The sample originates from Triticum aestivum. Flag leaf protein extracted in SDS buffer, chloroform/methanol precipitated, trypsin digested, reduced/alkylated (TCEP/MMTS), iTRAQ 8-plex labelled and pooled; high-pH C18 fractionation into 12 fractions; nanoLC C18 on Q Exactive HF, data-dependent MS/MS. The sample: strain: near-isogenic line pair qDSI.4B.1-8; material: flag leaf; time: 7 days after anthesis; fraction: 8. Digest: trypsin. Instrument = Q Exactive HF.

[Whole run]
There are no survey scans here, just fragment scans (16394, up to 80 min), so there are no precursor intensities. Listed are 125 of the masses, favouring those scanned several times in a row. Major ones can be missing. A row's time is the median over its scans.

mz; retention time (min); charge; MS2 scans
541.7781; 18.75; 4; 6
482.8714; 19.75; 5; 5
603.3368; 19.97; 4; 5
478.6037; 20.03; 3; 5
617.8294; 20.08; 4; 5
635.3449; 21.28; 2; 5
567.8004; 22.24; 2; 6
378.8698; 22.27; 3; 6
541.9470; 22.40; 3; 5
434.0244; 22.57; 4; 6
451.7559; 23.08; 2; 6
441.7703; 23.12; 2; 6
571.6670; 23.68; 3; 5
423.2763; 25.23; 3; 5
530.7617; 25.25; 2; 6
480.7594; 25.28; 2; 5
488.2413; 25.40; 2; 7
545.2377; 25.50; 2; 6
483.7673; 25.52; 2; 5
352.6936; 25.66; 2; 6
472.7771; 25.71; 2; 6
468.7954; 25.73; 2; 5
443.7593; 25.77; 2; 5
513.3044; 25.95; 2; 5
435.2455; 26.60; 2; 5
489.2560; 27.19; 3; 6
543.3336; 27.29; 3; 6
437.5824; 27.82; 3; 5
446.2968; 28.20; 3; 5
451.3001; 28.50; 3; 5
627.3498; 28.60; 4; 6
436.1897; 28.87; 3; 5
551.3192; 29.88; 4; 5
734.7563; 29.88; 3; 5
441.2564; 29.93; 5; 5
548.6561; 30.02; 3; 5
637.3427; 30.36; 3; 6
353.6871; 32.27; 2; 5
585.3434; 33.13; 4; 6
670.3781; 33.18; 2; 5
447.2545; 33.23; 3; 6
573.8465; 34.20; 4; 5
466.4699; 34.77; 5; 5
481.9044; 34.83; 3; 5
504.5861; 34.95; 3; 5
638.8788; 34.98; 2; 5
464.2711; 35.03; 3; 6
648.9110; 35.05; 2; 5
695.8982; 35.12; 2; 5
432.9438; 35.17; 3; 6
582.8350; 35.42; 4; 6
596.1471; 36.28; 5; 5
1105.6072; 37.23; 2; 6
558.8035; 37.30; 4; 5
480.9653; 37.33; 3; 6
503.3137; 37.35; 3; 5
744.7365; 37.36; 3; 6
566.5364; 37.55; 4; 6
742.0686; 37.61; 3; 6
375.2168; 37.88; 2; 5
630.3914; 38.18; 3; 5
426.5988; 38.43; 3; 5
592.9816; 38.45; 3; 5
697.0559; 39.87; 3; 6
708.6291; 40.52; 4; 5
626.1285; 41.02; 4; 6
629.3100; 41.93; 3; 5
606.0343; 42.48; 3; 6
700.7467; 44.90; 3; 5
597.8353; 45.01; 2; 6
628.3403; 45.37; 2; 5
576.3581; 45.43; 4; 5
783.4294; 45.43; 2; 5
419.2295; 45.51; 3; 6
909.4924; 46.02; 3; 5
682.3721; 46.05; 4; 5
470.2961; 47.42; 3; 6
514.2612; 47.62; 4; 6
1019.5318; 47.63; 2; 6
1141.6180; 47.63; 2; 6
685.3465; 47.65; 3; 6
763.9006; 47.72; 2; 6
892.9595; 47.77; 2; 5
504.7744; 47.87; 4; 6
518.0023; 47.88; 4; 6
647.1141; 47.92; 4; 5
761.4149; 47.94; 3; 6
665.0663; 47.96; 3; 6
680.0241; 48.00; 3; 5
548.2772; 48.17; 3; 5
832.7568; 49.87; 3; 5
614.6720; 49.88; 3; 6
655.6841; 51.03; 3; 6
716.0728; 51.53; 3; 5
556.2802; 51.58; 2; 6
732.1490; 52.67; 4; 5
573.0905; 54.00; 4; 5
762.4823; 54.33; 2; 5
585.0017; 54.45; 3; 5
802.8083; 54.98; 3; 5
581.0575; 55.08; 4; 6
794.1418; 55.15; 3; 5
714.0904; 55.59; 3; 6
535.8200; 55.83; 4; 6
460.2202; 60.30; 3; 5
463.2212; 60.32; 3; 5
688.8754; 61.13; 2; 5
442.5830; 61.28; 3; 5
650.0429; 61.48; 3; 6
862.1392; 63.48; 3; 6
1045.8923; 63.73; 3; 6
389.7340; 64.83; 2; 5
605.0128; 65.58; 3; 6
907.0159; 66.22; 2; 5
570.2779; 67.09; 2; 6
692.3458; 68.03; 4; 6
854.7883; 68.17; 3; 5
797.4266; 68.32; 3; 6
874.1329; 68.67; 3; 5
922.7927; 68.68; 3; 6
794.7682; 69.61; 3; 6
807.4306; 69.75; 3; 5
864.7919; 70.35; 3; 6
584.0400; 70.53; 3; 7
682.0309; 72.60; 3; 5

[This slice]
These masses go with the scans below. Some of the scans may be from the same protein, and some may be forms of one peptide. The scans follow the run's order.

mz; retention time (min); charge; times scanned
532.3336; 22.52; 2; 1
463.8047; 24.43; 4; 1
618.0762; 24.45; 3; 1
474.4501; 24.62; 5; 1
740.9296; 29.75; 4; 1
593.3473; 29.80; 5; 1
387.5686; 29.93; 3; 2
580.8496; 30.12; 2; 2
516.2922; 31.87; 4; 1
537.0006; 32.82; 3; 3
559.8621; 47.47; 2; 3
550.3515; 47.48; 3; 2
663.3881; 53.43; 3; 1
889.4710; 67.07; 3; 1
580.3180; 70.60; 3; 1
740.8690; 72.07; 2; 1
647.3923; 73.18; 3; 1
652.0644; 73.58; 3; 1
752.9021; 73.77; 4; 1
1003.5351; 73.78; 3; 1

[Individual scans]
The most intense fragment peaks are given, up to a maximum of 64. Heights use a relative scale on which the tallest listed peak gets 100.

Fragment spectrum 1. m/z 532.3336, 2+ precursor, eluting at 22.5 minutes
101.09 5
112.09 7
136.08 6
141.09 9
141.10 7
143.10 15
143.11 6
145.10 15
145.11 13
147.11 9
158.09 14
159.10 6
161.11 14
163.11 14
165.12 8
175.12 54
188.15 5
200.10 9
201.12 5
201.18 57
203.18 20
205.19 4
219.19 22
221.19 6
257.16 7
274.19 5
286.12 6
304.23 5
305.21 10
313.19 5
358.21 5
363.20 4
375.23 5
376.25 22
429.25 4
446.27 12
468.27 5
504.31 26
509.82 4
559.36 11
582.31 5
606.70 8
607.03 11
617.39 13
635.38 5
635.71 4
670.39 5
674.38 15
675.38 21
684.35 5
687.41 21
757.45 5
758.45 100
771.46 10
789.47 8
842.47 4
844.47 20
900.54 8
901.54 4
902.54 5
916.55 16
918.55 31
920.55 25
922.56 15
Identified fragments:
ion	m/z
y1	175.12
b2	504.31
b1	376.25
y6	687.41
y1-NH3	158.09
b3	617.39
y4	446.27
y5	559.36
b5-H2O	771.46
tag ion	305.21
b5	789.47
y2-NH3	257.16
imm. R-NH3	112.09
y6-NH3	670.39
y3-NH3	358.21
y3	375.23
internal QIA	313.19
y2	274.19
y4-NH3	429.25
Sequence: (+304.21)-AQIATVR with an M+1 precursor, 0.99
Source protein: NAD(P)-binding domain-containing protein (CFC21_047713, A0A9R1FZZ2)

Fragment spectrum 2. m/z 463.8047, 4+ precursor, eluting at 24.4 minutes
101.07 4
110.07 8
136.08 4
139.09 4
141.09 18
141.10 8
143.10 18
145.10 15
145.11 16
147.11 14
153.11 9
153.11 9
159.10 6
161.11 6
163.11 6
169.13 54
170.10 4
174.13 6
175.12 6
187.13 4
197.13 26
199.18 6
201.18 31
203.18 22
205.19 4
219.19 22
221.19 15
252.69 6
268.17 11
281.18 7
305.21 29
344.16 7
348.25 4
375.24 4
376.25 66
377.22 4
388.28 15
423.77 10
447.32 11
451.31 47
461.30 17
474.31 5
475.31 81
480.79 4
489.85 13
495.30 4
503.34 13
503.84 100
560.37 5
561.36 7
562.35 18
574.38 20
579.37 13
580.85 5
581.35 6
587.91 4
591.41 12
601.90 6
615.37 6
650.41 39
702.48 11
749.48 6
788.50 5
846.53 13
Identified fragments:
ion	m/z
b4++	503.84
b2	475.31
b1	376.25
internal PV-CO	169.13
y1	451.31
y3	650.41
tag ion	305.21
internal PV	197.13
b3	574.38
y2-NH3	562.35
y2	579.37
y5	846.53
internal PVA	268.17
a2	447.32
y5++	423.77
y2-H2O	561.36
y4	749.48
b6++	601.90
imm. Q	101.07
y4++	375.24
a1	348.25
Sequence: (+304.21)-AVVK(+304.21)PVAQK(+304.21), 0.90
Source protein: NAD(P)-binding domain-containing protein (CFC21_047713, A0A9R1FZZ2)

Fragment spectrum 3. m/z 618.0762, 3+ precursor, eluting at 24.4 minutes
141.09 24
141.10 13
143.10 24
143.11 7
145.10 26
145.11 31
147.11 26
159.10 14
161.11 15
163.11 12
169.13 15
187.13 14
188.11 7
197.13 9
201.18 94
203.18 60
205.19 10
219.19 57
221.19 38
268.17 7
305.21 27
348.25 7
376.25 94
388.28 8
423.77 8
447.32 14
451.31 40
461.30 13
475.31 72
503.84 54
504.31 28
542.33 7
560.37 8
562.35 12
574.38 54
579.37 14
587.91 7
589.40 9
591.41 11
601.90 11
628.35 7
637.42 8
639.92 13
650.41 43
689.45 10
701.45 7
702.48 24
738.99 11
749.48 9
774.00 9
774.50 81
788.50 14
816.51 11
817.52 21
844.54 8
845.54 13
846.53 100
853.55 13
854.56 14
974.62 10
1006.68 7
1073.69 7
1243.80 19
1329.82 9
Same neutral mass as scan 2, in a different charge state and at about the same time. Recurring here: scan 2's b4++, b6++, y1, y2, y3, y4, y5 and y5++.
Identified fragments:
ion	m/z
y5	846.53
b1	376.25
b2	475.31
b4++	503.84
b3	574.38
y3	650.41
y1	451.31
tag ion	305.21
internal PV-CO	169.13
a2	447.32
y2	579.37
y6++	639.92
y2-NH3	562.35
b6++	601.90
y8++	738.99
y7++	689.45
internal PV	197.13
y4	749.48
b7++	637.42
y5++	423.77
internal PVA	268.17
b8++	701.45
b4	1006.68
a1	348.25
Sequence: (+304.21)-AVVK(+304.21)PVAQK(+304.21), 0.99
Source protein: NAD(P)-binding domain-containing protein (CFC21_047713, A0A9R1FZZ2)

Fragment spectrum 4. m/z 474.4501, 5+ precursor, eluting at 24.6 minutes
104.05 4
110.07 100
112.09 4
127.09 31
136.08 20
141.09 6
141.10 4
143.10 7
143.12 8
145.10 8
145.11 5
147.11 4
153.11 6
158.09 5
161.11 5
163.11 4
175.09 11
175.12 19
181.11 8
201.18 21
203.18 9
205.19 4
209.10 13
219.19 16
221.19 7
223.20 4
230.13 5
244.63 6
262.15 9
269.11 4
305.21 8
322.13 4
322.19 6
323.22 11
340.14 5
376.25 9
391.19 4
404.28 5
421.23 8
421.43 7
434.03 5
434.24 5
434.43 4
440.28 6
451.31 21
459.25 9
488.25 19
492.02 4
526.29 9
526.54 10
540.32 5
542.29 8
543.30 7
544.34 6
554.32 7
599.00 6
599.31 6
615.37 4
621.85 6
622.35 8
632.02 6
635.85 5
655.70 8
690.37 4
Identified fragments: nothing assigned
Sequence: unknown

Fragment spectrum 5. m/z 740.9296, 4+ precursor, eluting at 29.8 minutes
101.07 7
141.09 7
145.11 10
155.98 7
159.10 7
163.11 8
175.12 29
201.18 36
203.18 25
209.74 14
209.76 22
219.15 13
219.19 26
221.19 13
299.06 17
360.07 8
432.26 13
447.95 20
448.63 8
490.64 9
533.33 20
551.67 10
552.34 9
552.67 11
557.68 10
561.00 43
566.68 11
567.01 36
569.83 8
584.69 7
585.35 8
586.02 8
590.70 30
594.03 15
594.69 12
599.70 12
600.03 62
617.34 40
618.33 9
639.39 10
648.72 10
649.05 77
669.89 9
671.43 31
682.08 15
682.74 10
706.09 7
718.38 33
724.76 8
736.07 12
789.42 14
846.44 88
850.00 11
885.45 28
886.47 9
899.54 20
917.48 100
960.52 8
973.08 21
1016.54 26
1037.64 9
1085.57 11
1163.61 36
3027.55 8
Identified fragments:
ion	m/z
y10	917.48
y9	846.44
b9+++	649.05
b8+++	600.03
y6	617.34
y12	1163.61
b7+++	567.01
y7	718.38
b4++	671.43
y1	175.12
y11	1016.54
b9++	973.08
b6+++	533.33
b4+++	447.95
b8++	899.54
b10+++	682.08
y8	789.42
y4	432.26
b7++	850.00
b5+++	490.64
b12+++	724.76
imm. Q	101.07
Sequence: (+304.21)-GK(+304.21)K(+304.21)DQQTVFVAGATGQTGVR, 0.99
Source protein: NAD(P)-binding domain-containing protein (CFC21_047713, A0A9R1FZZ2)

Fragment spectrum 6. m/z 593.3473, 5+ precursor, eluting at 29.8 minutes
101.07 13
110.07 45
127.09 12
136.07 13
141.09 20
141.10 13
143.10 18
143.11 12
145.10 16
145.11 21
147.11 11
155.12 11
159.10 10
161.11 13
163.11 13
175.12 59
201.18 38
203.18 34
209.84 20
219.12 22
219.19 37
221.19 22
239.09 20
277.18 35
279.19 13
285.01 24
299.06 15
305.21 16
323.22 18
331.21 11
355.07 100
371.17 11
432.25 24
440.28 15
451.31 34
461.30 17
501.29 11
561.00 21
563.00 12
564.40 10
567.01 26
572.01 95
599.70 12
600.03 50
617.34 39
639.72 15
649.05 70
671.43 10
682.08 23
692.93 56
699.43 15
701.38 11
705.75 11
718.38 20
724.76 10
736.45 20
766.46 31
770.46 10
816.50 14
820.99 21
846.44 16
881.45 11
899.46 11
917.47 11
Identified fragments:
ion	m/z
b9+++	649.05
y1	175.12
b8+++	600.03
y6	617.34
b7+++	567.01
y4	432.25
b10+++	682.08
y7	718.38
tag ion	305.21
y9	846.44
imm. Q	101.07
y10-H2O	899.46
b11+++	705.75
y3	331.21
y10	917.47
b12+++	724.76
b4++	671.43
Sequence: (+304.21)-GK(+304.21)K(+304.21)DQQTVFVAGATGQTGVR with an M+2 precursor, 0.99
Source protein: NAD(P)-binding domain-containing protein (CFC21_047713, A0A9R1FZZ2)

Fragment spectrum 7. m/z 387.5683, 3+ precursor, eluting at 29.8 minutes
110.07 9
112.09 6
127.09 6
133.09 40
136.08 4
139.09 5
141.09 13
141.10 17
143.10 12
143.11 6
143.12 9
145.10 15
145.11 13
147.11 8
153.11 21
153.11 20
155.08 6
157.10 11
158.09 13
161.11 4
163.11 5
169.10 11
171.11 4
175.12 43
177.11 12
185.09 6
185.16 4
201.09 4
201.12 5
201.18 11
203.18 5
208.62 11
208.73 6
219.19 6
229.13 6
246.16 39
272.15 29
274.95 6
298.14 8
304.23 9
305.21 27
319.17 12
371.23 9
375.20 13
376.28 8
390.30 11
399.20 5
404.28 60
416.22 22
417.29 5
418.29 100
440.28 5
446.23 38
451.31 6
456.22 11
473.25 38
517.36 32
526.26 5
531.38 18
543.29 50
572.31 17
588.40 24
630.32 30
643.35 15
Identified fragments:
ion	m/z
b1	418.29
y5	543.29
y1	175.12
y2	246.16
y4	446.23
y6	630.32
y5++	272.15
tag ion	305.21
b2	531.38
y1-NH3	158.09
y3	375.20
a1	390.30
internal PAE	298.14
y2-NH3	229.13
imm. R-NH3	112.09
y5-NH3	526.26
Sequence: (+304.21)-LISPAEAR, 0.99
Source protein: NAD(P)-binding domain-containing protein (CFC21_047713, A0A9R1FZZ2)

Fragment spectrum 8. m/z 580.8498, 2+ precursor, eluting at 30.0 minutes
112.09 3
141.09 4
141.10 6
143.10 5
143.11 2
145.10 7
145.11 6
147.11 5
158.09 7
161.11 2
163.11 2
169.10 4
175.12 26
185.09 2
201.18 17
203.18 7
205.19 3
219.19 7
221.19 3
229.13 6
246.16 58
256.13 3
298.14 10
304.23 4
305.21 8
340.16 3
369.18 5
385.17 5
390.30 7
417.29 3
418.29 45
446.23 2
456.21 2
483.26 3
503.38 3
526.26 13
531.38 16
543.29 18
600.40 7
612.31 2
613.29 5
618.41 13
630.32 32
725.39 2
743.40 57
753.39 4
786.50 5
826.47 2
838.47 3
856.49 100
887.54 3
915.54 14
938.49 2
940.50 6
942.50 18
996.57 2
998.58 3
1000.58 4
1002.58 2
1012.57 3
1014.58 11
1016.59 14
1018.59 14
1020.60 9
The same neutral mass as scan 7, in a different charge state and at about the same time. Shared peaks include scan 7's b1, b2, y1, y2, y4, y5 and y6.
Identified fragments:
ion	m/z
y2	246.16
y7	743.40
b1	418.29
y6	630.32
y1	175.12
y5	543.29
b2	531.38
b6	915.54
b3	618.41
y5-NH3	526.26
internal PAE	298.14
a1	390.30
b3-H2O	600.40
y1-NH3	158.09
y2-NH3	229.13
internal PA-CO	141.10
b5	786.50
y6-NH3	613.29
internal SPAE	385.17
internal PAEA	369.18
internal PA	169.10
a2	503.38
internal SPA	256.13
imm. R-NH3	112.09
y7-H2O	725.39
y4	446.23
internal SP	185.09
y6-H2O	612.31
Sequence: (+304.21)-LISPAEAR, 0.99
Source protein: NAD(P)-binding domain-containing protein (CFC21_047713, A0A9R1FZZ2)

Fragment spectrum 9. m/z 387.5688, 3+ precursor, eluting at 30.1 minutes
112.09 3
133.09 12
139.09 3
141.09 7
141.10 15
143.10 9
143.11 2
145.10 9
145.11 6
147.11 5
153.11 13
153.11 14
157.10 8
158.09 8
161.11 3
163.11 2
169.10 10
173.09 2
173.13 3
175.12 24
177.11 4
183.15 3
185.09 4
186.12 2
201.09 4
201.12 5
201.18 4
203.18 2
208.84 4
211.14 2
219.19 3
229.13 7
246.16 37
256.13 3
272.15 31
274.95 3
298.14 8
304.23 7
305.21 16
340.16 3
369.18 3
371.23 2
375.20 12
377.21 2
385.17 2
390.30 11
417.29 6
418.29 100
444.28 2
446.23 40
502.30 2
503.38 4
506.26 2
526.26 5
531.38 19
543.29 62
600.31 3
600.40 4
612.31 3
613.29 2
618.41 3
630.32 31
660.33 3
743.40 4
The same neutral mass as scan 8, in a different charge state and at about the same time. Shared peaks include scan 8's b2, b3, y1, y2, y4, y5, y6 and y7.
Identified fragments:
ion	m/z
b1	418.29
y5	543.29
y4	446.23
y2	246.16
y6	630.32
y5++	272.15
y1	175.12
b2	531.38
internal PA-CO	141.10
y3	375.20
a1	390.30
internal PA	169.10
internal PAE	298.14
internal SP-CO	157.10
y1-NH3	158.09
y2-NH3	229.13
internal IS	201.12
y5-NH3	526.26
internal SP	185.09
internal AE	201.09
y7	743.40
a2	503.38
b3-H2O	600.40
imm. R-NH3	112.09
internal SPA	256.13
internal IS-CO	173.13
internal PAEA	369.18
b3	618.41
y6-H2O	612.31
internal AE-CO	173.09
y6-NH3	613.29
internal SPAE	385.17
Sequence: (+304.21)-LISPAEAR, 0.99
Source protein: NAD(P)-binding domain-containing protein (CFC21_047713, A0A9R1FZZ2)

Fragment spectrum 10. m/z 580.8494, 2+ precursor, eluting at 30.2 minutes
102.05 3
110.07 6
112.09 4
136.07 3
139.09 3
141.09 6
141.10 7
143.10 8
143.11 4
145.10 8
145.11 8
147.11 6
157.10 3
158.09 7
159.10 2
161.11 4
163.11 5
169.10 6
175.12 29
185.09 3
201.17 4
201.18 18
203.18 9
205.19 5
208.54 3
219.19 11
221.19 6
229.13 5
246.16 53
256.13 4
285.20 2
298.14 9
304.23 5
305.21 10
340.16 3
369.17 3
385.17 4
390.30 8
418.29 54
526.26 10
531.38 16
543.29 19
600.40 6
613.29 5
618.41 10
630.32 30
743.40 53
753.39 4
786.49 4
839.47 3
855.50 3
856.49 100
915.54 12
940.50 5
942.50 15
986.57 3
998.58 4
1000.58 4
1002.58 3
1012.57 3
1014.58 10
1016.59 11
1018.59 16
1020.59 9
Same neutral mass as scan 9, in a different charge state and at about the same time. Recurring here: scan 9's b1, b2, b3, y1, y2, y5, y6 and y7.
Identified fragments:
ion	m/z
b1	418.29
y7	743.40
y2	246.16
y6	630.32
y1	175.12
y5	543.29
b2	531.38
b6	915.54
b3	618.41
y5-NH3	526.26
tag ion	305.21
internal PAE	298.14
a1	390.30
internal PA-CO	141.10
y1-NH3	158.09
b3-H2O	600.40
internal PA	169.10
y2-NH3	229.13
y6-NH3	613.29
internal SPAE	385.17
b5	786.49
imm. R-NH3	112.09
internal SPA	256.13
internal PAEA	369.17
internal SP-CO	157.10
internal SP	185.09
b7	986.57
imm. E	102.05
Sequence: (+304.21)-LISPAEAR, 0.99
Source protein: NAD(P)-binding domain-containing protein (CFC21_047713, A0A9R1FZZ2)

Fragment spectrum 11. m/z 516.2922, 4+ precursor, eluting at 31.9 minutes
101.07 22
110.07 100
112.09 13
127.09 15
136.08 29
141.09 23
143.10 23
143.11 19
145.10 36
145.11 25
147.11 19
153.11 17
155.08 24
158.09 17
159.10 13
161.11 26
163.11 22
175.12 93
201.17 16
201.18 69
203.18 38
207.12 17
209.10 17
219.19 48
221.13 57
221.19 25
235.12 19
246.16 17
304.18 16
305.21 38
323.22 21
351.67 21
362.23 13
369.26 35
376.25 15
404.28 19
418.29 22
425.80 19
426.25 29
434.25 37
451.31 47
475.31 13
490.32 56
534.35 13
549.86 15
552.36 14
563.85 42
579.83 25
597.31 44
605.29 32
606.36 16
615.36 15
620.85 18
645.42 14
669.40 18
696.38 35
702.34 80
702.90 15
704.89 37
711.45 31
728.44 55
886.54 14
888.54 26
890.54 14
Identified fragments:
ion	m/z
imm. H	110.07
y1	175.12
y6	702.34
b3++	490.32
b4++	563.85
tag ion	305.21
b1++	369.26
y5	605.29
y6++	351.67
b2++	425.80
y2	246.16
y1-NH3	158.09
imm. R-NH3	112.09
Sequence: (+304.21)-K(+304.21)IEFPHPTEEAR, 0.99
Source protein: AAA+ ATPase domain-containing protein (LOC123071950, A0A077RXS4)

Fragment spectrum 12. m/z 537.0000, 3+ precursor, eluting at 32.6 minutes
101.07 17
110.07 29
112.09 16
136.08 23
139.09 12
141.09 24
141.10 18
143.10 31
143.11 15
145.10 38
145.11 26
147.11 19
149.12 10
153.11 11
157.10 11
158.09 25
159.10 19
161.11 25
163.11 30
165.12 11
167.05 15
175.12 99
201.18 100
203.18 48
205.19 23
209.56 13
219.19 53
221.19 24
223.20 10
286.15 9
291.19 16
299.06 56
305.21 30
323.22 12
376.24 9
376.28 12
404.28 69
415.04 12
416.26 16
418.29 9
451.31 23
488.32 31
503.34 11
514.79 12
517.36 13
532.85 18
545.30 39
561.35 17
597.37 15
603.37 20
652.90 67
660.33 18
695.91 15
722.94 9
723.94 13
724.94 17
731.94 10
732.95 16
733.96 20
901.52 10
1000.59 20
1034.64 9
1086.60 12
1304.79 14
Identified fragments:
ion	m/z
y1	175.12
b1	404.28
y4	545.30
y1-NH3	158.09
y7++	603.37
y5	660.33
b4++	532.85
imm. Q	101.07
y3	416.26
imm. R-NH3	112.09
b5++	597.37
b2	517.36
a1	376.28
y2-NH3	286.15
Sequence: (+304.21)-VLK(+304.21)DELQR, 0.99
Source protein: AAA+ ATPase domain-containing protein (LOC123071950, A0A077RXS4)

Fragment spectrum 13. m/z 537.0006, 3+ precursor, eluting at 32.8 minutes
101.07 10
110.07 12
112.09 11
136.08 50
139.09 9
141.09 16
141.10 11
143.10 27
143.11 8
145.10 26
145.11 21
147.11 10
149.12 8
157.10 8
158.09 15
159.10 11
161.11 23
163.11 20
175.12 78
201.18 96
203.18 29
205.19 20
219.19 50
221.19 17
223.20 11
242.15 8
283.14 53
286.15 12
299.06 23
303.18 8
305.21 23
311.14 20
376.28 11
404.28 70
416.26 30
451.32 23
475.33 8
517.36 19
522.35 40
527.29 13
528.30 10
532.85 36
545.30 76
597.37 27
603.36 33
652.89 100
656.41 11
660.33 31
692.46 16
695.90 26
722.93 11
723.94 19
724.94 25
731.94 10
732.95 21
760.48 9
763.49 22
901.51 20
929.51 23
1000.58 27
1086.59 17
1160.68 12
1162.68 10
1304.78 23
The same precursor as scan 12 and at about the same time. The peaks in common include scan 12's b2, b4++, b5++, y1, y3, y4, y5 and y7++.
Identified fragments:
ion	m/z
y1	175.12
y4	545.30
b1	404.28
b4++	532.85
y7++	603.36
y5	660.33
y3	416.26
b5++	597.37
tag ion	305.21
b2	517.36
y1-NH3	158.09
y4-H2O	527.29
y2-NH3	286.15
a1	376.28
imm. R-NH3	112.09
imm. Q	101.07
y2	303.18
b3++	475.33
Sequence: (+304.21)-VLK(+304.21)DELQR, 0.99
Source protein: AAA+ ATPase domain-containing protein (LOC123071950, A0A077RXS4)

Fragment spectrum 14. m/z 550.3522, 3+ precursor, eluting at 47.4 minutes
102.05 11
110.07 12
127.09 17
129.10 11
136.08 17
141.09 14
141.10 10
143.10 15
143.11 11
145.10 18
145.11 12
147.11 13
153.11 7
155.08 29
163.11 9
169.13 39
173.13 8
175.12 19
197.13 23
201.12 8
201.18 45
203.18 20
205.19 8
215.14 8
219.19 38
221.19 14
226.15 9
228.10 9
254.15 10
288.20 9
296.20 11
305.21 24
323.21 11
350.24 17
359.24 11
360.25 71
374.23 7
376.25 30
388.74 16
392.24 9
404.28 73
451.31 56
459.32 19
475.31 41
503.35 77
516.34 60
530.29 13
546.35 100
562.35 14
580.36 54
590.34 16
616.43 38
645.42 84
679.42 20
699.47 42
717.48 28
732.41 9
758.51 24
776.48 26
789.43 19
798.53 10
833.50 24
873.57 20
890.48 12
Identified fragments:
ion	m/z
b2	503.35
b1	404.28
y1	451.31
y2	580.36
b4-H2O	699.47
b3	616.43
b4	717.48
y4	776.48
tag ion	305.21
y5	833.50
y3	679.42
b6	873.57
y4++	388.74
y2-H2O	562.35
imm. E	102.05
internal VGP	254.15
b5-H2O	798.53
Sequence: (+304.21)-VVITVGPVEK(+304.21), 0.99
Source protein: NAD(P)-binding domain-containing protein (CFC21_047713, A0A9R1FZZ2)

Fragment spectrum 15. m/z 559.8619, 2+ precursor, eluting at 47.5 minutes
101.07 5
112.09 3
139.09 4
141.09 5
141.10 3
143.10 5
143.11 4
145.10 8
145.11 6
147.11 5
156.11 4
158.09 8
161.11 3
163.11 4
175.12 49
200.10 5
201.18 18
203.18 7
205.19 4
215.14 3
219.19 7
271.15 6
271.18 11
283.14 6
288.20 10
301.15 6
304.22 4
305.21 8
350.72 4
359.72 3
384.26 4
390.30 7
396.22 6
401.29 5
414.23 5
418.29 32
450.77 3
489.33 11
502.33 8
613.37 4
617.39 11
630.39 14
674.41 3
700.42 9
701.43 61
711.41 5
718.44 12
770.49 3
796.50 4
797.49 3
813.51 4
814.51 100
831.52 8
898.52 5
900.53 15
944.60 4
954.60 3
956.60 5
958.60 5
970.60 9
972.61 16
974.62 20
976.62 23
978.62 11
Identified fragments:
ion	m/z
y6	701.43
y1	175.12
b1	418.29
y5	630.39
b4	718.44
b2	489.33
b3	617.39
y2-NH3	271.18
y2	288.20
b4-H2O	700.42
tag ion	305.21
y4	502.33
b5	831.52
y1-NH3	158.09
a1	390.30
internal AQT-H2O	283.14
internal AQT	301.15
y3	401.29
internal AQTL	414.23
imm. Q	101.07
internal AQ	200.10
b6	944.60
y5-NH3	613.37
b5-H2O	813.51
y3-NH3	384.26
imm. R-NH3	112.09
internal TL	215.14
Sequence: (+304.21)-IAQTLLR, 0.98
Source protein: NAD(P)-binding domain-containing protein (CFC21_047713, A0A9R1FZZ2)

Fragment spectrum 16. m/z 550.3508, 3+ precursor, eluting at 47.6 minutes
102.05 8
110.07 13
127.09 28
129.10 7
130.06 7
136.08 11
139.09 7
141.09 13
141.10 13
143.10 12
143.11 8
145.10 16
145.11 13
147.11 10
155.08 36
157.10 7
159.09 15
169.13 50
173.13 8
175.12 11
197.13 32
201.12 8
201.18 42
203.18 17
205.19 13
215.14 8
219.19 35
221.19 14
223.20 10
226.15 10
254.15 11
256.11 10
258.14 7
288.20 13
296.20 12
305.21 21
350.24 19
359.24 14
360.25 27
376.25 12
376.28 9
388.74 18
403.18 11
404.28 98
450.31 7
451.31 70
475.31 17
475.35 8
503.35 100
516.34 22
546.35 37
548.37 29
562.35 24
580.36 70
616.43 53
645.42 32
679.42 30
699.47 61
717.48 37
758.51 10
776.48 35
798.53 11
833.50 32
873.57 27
Same precursor as scan 14 and at about the same time. Recurring here: that scan's b4, b6, y1, y2, y3, y4, y4++ and y5.
Identified fragments:
ion	m/z
b2	503.35
b1	404.28
y1	451.31
y2	580.36
b4-H2O	699.47
b3	616.43
internal PV-CO	169.13
b4	717.48
internal GP	155.08
y4	776.48
internal PV	197.13
y5	833.50
y3	679.42
internal GP-CO	127.09
b6	873.57
y2-H2O	562.35
tag ion	305.21
y4++	388.74
b5-H2O	798.53
internal VGP	254.15
a1	376.28
internal TV-CO	173.13
imm. E	102.05
internal TV	201.12
internal IT	215.14
a2	475.35
internal VG-CO	129.10
internal TVG	258.14
internal VG	157.10
Sequence: (+304.21)-VVITVGPVEK(+304.21), 0.99
Source protein: NAD(P)-binding domain-containing protein (CFC21_047713, A0A9R1FZZ2)

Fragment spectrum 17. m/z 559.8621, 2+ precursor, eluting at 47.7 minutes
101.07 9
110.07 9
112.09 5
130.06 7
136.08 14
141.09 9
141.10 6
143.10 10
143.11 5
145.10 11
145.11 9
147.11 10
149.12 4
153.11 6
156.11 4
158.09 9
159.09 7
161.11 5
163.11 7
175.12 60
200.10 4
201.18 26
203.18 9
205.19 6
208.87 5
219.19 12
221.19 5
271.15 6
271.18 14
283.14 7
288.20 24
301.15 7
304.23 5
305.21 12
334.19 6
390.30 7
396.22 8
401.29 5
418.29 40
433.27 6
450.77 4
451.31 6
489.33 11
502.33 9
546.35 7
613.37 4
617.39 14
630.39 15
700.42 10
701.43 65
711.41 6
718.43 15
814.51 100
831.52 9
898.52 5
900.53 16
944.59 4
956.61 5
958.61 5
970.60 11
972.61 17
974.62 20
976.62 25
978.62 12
The same precursor as scan 15 and at about the same time. Shared peaks include scan 15's b5, b6, y1, y2, y3, y4, y5 and y6.
Identified fragments:
ion	m/z
y6	701.43
y1	175.12
b1	418.29
y2	288.20
y5	630.39
b4	718.43
y2-NH3	271.18
b3	617.39
tag ion	305.21
b2	489.33
b4-H2O	700.42
y1-NH3	158.09
y4	502.33
b5	831.52
imm. Q	101.07
a1	390.30
internal AQT	301.15
internal AQT-H2O	283.14
imm. R-NH3	112.09
y3	401.29
y5-NH3	613.37
b6	944.59
internal AQ	200.10
Sequence: (+304.21)-IAQTLLR, 0.98
Source protein: NAD(P)-binding domain-containing protein (CFC21_047713, A0A9R1FZZ2)

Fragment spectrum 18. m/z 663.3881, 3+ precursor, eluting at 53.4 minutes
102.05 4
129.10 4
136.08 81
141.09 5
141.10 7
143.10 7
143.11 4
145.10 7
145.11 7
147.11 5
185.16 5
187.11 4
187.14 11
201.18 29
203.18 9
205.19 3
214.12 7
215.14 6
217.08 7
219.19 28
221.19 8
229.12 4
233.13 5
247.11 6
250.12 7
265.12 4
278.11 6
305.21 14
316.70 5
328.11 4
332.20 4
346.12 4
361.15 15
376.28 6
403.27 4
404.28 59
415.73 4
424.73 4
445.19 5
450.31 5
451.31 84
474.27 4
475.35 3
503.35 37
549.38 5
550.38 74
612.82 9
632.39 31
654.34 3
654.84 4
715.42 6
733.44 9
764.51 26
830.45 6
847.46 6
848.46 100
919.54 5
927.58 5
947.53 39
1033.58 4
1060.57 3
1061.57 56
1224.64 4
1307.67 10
Identified fragments:
ion	m/z
b5	848.46
y1	451.31
imm. Y	136.08
y2	550.38
b1	404.28
b7	1061.57
b6	947.53
b2	503.35
b3	632.39
y4	764.51
tag ion	305.21
internal TL-CO	187.14
b9-H2O	1307.67
b4	733.44
internal NY-CO	250.12
internal VN	214.12
internal TD	217.08
internal NY	278.11
internal TL	215.14
internal YT-H2O	247.11
a1	376.28
b5-H2O	830.45
b4-H2O	715.42
y5	927.58
internal VETD	445.19
a6	919.54
internal ETD-H2O	328.11
a7	1033.58
imm. E	102.05
internal ETD	346.12
internal YT	265.12
b8	1224.64
internal VE	229.12
a2	475.35
Sequence: (+304.21)-VVETDVNYTLVK(+304.21), 0.99
Source protein: NAD(P)-binding domain-containing protein (CFC21_047713, A0A9R1FZZ2)

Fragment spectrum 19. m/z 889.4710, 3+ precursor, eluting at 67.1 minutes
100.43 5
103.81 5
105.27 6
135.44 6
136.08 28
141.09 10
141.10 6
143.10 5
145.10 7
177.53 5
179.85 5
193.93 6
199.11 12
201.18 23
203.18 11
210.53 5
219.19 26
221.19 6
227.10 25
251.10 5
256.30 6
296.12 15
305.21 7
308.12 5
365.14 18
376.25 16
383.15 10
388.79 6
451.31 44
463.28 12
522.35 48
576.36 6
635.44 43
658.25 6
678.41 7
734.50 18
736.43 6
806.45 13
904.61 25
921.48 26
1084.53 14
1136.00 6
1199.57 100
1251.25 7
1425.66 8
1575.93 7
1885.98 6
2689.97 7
Identified fragments:
ion	m/z
b8	1199.57
y2	522.35
y1	451.31
y3	635.44
imm. Y	136.08
b6	921.48
internal PE	227.10
y6	904.61
y4	734.50
b1	376.25
b7	1084.53
b5	806.45
b2	463.28
internal PE-CO	199.11
b10	1425.66
b3	576.36
internal SYG	308.12
internal SY	251.10
Sequence: (+304.21)-ASLTEDYDPESSYGLVLAK(+304.21), 0.99
Source protein: NAD(P)-binding domain-containing protein (CFC21_047713, A0A9R1FZZ2)

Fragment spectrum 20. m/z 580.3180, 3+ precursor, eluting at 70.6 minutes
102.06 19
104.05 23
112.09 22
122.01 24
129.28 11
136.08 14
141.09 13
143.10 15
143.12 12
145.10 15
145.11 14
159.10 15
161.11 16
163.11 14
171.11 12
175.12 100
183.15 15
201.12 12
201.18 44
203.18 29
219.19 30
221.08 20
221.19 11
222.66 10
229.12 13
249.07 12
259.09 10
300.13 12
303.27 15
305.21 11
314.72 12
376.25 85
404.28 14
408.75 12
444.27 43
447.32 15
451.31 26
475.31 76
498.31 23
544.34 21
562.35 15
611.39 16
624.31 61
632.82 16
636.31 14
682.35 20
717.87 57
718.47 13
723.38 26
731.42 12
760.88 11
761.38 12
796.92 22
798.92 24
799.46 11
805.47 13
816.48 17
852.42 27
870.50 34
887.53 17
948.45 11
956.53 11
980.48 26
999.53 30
Identified fragments:
ion	m/z
y1	175.12
b1	376.25
b2	475.31
b3	624.31
y8++	444.27
y8-NH3	870.50
y9-NH3	999.53
b5	852.42
b7	980.48
b4	723.38
y4-NH3	498.31
imm. M	104.05
imm. R-NH3	112.09
y12++	682.35
internal VC(+45.99)-CO	221.08
imm. E	102.06
y7	816.48
y8	887.53
y5-NH3	611.39
y11++	632.82
a2	447.32
internal VE	229.12
y5++	314.72
internal VE-CO	201.12
y7++	408.75
internal VC(+45.99)	249.07
y7-NH3	799.46
tag ion	305.21
y3++	222.66
Sequence: (+304.21)-AVC(+45.99)VEAGMLALRR, 0.99
Source protein: AAA+ ATPase domain-containing protein (LOC123071950, A0A077RXS4)

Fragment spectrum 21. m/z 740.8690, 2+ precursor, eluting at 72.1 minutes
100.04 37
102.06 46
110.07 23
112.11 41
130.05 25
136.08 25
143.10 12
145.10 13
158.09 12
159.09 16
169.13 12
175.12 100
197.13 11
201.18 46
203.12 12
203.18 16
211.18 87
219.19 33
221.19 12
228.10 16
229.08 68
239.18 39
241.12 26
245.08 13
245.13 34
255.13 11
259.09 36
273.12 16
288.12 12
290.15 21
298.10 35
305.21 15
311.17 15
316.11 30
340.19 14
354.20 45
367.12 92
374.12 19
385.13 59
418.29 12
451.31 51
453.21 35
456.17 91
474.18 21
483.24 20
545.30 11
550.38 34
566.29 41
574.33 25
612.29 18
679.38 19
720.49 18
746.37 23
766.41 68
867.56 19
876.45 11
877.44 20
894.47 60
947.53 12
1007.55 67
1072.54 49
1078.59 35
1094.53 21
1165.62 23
Identified fragments:
ion	m/z
y1	175.12
b5-H2O	456.17
y6	766.41
b2	229.08
y8	1007.55
y7	894.47
b4-H2O	385.13
imm. E	102.06
y4	566.29
b1	100.04
y3	453.21
y9	1078.59
b3-H2O	298.10
b3	316.11
imm. Y	136.08
y10	1165.62
b5	474.18
y2	290.15
y7-NH3	877.44
y5	679.38
y2-NH3	273.12
a3	288.12
y1-NH3	158.09
y7-H2O	876.45
Sequence: (+42.01)-GESSALQSILYDR, 0.99
Source protein: Methylthioribose-1-phosphate isomerase (LOC123091398, A0A3B6IR05)

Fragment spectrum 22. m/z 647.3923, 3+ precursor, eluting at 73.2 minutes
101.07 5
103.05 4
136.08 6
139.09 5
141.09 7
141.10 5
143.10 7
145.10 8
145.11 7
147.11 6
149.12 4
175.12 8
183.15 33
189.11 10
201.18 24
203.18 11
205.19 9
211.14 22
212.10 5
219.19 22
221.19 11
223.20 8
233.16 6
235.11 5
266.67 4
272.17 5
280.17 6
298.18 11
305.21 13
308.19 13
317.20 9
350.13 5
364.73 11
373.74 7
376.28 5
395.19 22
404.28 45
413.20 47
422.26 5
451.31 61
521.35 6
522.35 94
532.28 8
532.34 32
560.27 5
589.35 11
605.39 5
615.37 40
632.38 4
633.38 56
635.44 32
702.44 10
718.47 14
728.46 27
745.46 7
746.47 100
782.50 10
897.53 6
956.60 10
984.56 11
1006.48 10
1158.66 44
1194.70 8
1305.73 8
Identified fragments:
ion	m/z
b4	746.47
y2	522.35
y1	451.31
b3	633.38
internal PLSD	413.20
b1	404.28
b8	1158.66
b3-H2O	615.37
internal LP-CO	183.15
b2	532.34
y3	635.44
b4-H2O	728.46
internal LP	211.14
a4	718.47
tag ion	305.21
internal PLS	298.18
y6	984.56
y4	782.50
b6	956.60
y8	1194.70
b9	1305.73
y5	897.53
internal PLS-H2O	280.17
imm. Q	101.07
a3	605.39
a1	376.28
internal PLSDF	560.27
internal SDF	350.13
Sequence: (+304.21)-VQTLPLSDFLAK(+304.21), 0.99
Source protein: a variant or close relative of NAD(P)-binding domain-containing protein (CFC21_047713, A0A9R1FZZ2)

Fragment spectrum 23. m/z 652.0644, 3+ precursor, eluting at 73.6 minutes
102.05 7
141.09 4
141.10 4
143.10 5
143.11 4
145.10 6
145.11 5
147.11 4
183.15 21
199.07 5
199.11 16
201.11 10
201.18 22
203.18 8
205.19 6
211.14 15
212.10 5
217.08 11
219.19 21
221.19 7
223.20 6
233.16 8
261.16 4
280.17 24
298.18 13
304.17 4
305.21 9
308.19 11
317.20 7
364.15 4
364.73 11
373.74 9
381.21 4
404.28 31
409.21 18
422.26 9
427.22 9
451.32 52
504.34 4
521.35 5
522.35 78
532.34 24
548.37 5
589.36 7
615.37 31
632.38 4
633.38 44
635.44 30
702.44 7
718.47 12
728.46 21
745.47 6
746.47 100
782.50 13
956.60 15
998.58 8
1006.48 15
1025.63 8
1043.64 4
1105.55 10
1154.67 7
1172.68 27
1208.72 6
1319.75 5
Identified fragments:
ion	m/z
b4	746.47
y2	522.35
y1	451.32
b3	633.38
b1	404.28
b3-H2O	615.37
y3	635.44
b8	1172.68
b2	532.34
internal PLS-H2O	280.17
internal LP-CO	183.15
b4-H2O	728.46
internal LP	211.14
b6	956.60
internal PLS	298.18
y4	782.50
a4	718.47
internal SE	217.08
tag ion	305.21
internal PLSE	427.22
y6	998.58
b7-H2O	1025.63
internal FL-CO	233.16
imm. E	102.05
b8-H2O	1154.67
y8	1208.72
b9	1319.75
internal SE-H2O	199.07
internal SEF	364.15
b7	1043.64
internal FL	261.16
a2	504.34
Sequence: (+304.21)-VQTLPLSEFLAK(+304.21), 0.99
Source protein: NAD(P)-binding domain-containing protein (CFC21_047713, A0A9R1FZZ2)

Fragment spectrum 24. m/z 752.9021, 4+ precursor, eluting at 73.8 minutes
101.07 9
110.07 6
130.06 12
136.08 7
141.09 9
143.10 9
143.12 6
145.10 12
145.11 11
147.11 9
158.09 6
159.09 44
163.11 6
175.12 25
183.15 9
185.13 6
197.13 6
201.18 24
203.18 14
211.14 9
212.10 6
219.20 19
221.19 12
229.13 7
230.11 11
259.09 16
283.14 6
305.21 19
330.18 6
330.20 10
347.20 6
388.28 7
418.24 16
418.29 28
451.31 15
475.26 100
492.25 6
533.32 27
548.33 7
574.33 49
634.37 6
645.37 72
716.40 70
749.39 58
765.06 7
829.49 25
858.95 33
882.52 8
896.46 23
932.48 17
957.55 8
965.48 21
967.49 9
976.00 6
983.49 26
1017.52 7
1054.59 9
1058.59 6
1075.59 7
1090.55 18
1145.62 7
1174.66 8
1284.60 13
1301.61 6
Identified fragments:
ion	m/z
y5	475.26
y7	645.37
y8	716.40
b4	749.39
y6	574.33
imm. W	159.09
b9++	858.95
b1	418.29
b2	533.32
b6	983.49
y9	829.49
y1	175.12
b5	896.46
b6-H2O	965.48
tag ion	305.21
b13++	1090.55
b10++	932.48
y4	418.24
b8	1284.60
internal TQ	230.11
b11-NH3++	967.49
imm. Q	101.07
y10	957.55
y2-NH3	229.13
internal DK(+304.21)	548.33
b12-H2O++	1017.52
y12	1145.62
internal LA	185.13
b11++	976.00
y3-NH3	330.18
y1-NH3	158.09
internal TQ-H2O	212.10
y11	1058.59
y3	347.20
b3	634.37
Sequence: (+304.21)-LN(+0.98)TDFSWDK(+304.21)FSTQLAAVGATAR, 0.99
Source protein: NAD(P)-binding domain-containing protein (CFC21_047713, A0A9R1FZZ2)

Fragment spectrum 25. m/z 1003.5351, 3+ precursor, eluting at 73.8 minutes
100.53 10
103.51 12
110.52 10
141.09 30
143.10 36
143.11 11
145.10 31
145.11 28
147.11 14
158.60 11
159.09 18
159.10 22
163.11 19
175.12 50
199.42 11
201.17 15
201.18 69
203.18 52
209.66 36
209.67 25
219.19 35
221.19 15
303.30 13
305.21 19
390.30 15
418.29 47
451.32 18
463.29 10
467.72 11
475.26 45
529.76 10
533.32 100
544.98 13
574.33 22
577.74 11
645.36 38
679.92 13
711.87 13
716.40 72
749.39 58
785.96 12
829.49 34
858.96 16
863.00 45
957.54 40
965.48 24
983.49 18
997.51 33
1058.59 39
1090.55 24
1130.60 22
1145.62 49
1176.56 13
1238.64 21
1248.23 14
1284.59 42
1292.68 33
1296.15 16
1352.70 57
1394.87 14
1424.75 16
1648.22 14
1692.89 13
The same neutral mass as scan 24, in a different charge state and at about the same time. Shared peaks include scan 24's y5, y6, y7, y8, y9, y10, y11 and y12.
Identified fragments:
ion	m/z
b2	533.32
y8	716.40
b4	749.39
y1	175.12
y12	1145.62
b1	418.29
y5	475.26
y14++	863.00
b8	1284.59
y10	957.54
y11	1058.59
y7	645.36
y9	829.49
y13	1292.68
b6-H2O	965.48
b13++	1090.55
y6	574.33
y18++	1130.60
y20++	1238.64
tag ion	305.21
imm. W	159.09
b6	983.49
y21++	1296.15
b9++	858.96
a1	390.30
Sequence: (+304.21)-LN(+0.98)TDFSWDK(+304.21)FSTQLAAVGATAR, 0.99
Source protein: NAD(P)-binding domain-containing protein (CFC21_047713, A0A9R1FZZ2)

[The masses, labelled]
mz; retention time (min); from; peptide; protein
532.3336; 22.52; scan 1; (+304.21)-AQIATVR with an M+1 precursor; NAD(P)-binding domain-containing protein (A0A9R1FZZ2)
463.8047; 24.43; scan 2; (+304.21)-AVVK(+304.21)PVAQK(+304.21); NAD(P)-binding domain-containing protein (A0A9R1FZZ2)
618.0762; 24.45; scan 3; (+304.21)-AVVK(+304.21)PVAQK(+304.21); NAD(P)-binding domain-containing protein (A0A9R1FZZ2)
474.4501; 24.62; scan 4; unknown; -
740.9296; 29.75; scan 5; (+304.21)-GK(+304.21)K(+304.21)DQQTVFVAGATGQTGVR; NAD(P)-binding domain-containing protein (A0A9R1FZZ2)
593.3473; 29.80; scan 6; (+304.21)-GK(+304.21)K(+304.21)DQQTVFVAGATGQTGVR with an M+2 precursor; NAD(P)-binding domain-containing protein (A0A9R1FZZ2)
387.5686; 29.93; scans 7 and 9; (+304.21)-LISPAEAR; NAD(P)-binding domain-containing protein (A0A9R1FZZ2)
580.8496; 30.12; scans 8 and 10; (+304.21)-LISPAEAR; NAD(P)-binding domain-containing protein (A0A9R1FZZ2)
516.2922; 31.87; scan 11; (+304.21)-K(+304.21)IEFPHPTEEAR; AAA+ ATPase domain-containing protein (A0A077RXS4)
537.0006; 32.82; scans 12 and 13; (+304.21)-VLK(+304.21)DELQR; AAA+ ATPase domain-containing protein (A0A077RXS4)
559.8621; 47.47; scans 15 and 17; (+304.21)-IAQTLLR; NAD(P)-binding domain-containing protein (A0A9R1FZZ2)
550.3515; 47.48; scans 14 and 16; (+304.21)-VVITVGPVEK(+304.21); NAD(P)-binding domain-containing protein (A0A9R1FZZ2)
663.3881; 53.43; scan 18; (+304.21)-VVETDVNYTLVK(+304.21); NAD(P)-binding domain-containing protein (A0A9R1FZZ2)
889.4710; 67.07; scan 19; (+304.21)-ASLTEDYDPESSYGLVLAK(+304.21); NAD(P)-binding domain-containing protein (A0A9R1FZZ2)
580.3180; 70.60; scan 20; (+304.21)-AVC(+45.99)VEAGMLALRR; AAA+ ATPase domain-containing protein (A0A077RXS4)
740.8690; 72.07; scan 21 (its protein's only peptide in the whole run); (+42.01)-GESSALQSILYDR; Methylthioribose-1-phosphate isomerase (A0A3B6IR05) (rests on one peptide)
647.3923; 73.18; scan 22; (+304.21)-VQTLPLSDFLAK(+304.21); a variant or close relative of NAD(P)-binding domain-containing protein (A0A9R1FZZ2)
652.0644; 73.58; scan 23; (+304.21)-VQTLPLSEFLAK(+304.21); NAD(P)-binding domain-containing protein (A0A9R1FZZ2)
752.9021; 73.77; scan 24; (+304.21)-LN(+0.98)TDFSWDK(+304.21)FSTQLAAVGATAR; NAD(P)-binding domain-containing protein (A0A9R1FZZ2)
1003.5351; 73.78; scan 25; (+304.21)-LN(+0.98)TDFSWDK(+304.21)FSTQLAAVGATAR; NAD(P)-binding domain-containing protein (A0A9R1FZZ2)

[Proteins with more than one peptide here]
- Scans 1, 2, 3, 5, 6, 7, 8, 9, 10, 14, 15, 16, 17, 18, 19, 22, 23, 24 and 25: 11 peptides of NAD(P)-binding domain-containing protein (CFC21_047713, A0A9R1FZZ2) or of its close relatives.
- Scans 11, 12, 13 and 20: 3 peptides of AAA+ ATPase domain-containing protein (LOC123071950, A0A077RXS4). These scans cover residues 48-55, 346-357 and 393-405 of its 434 residues.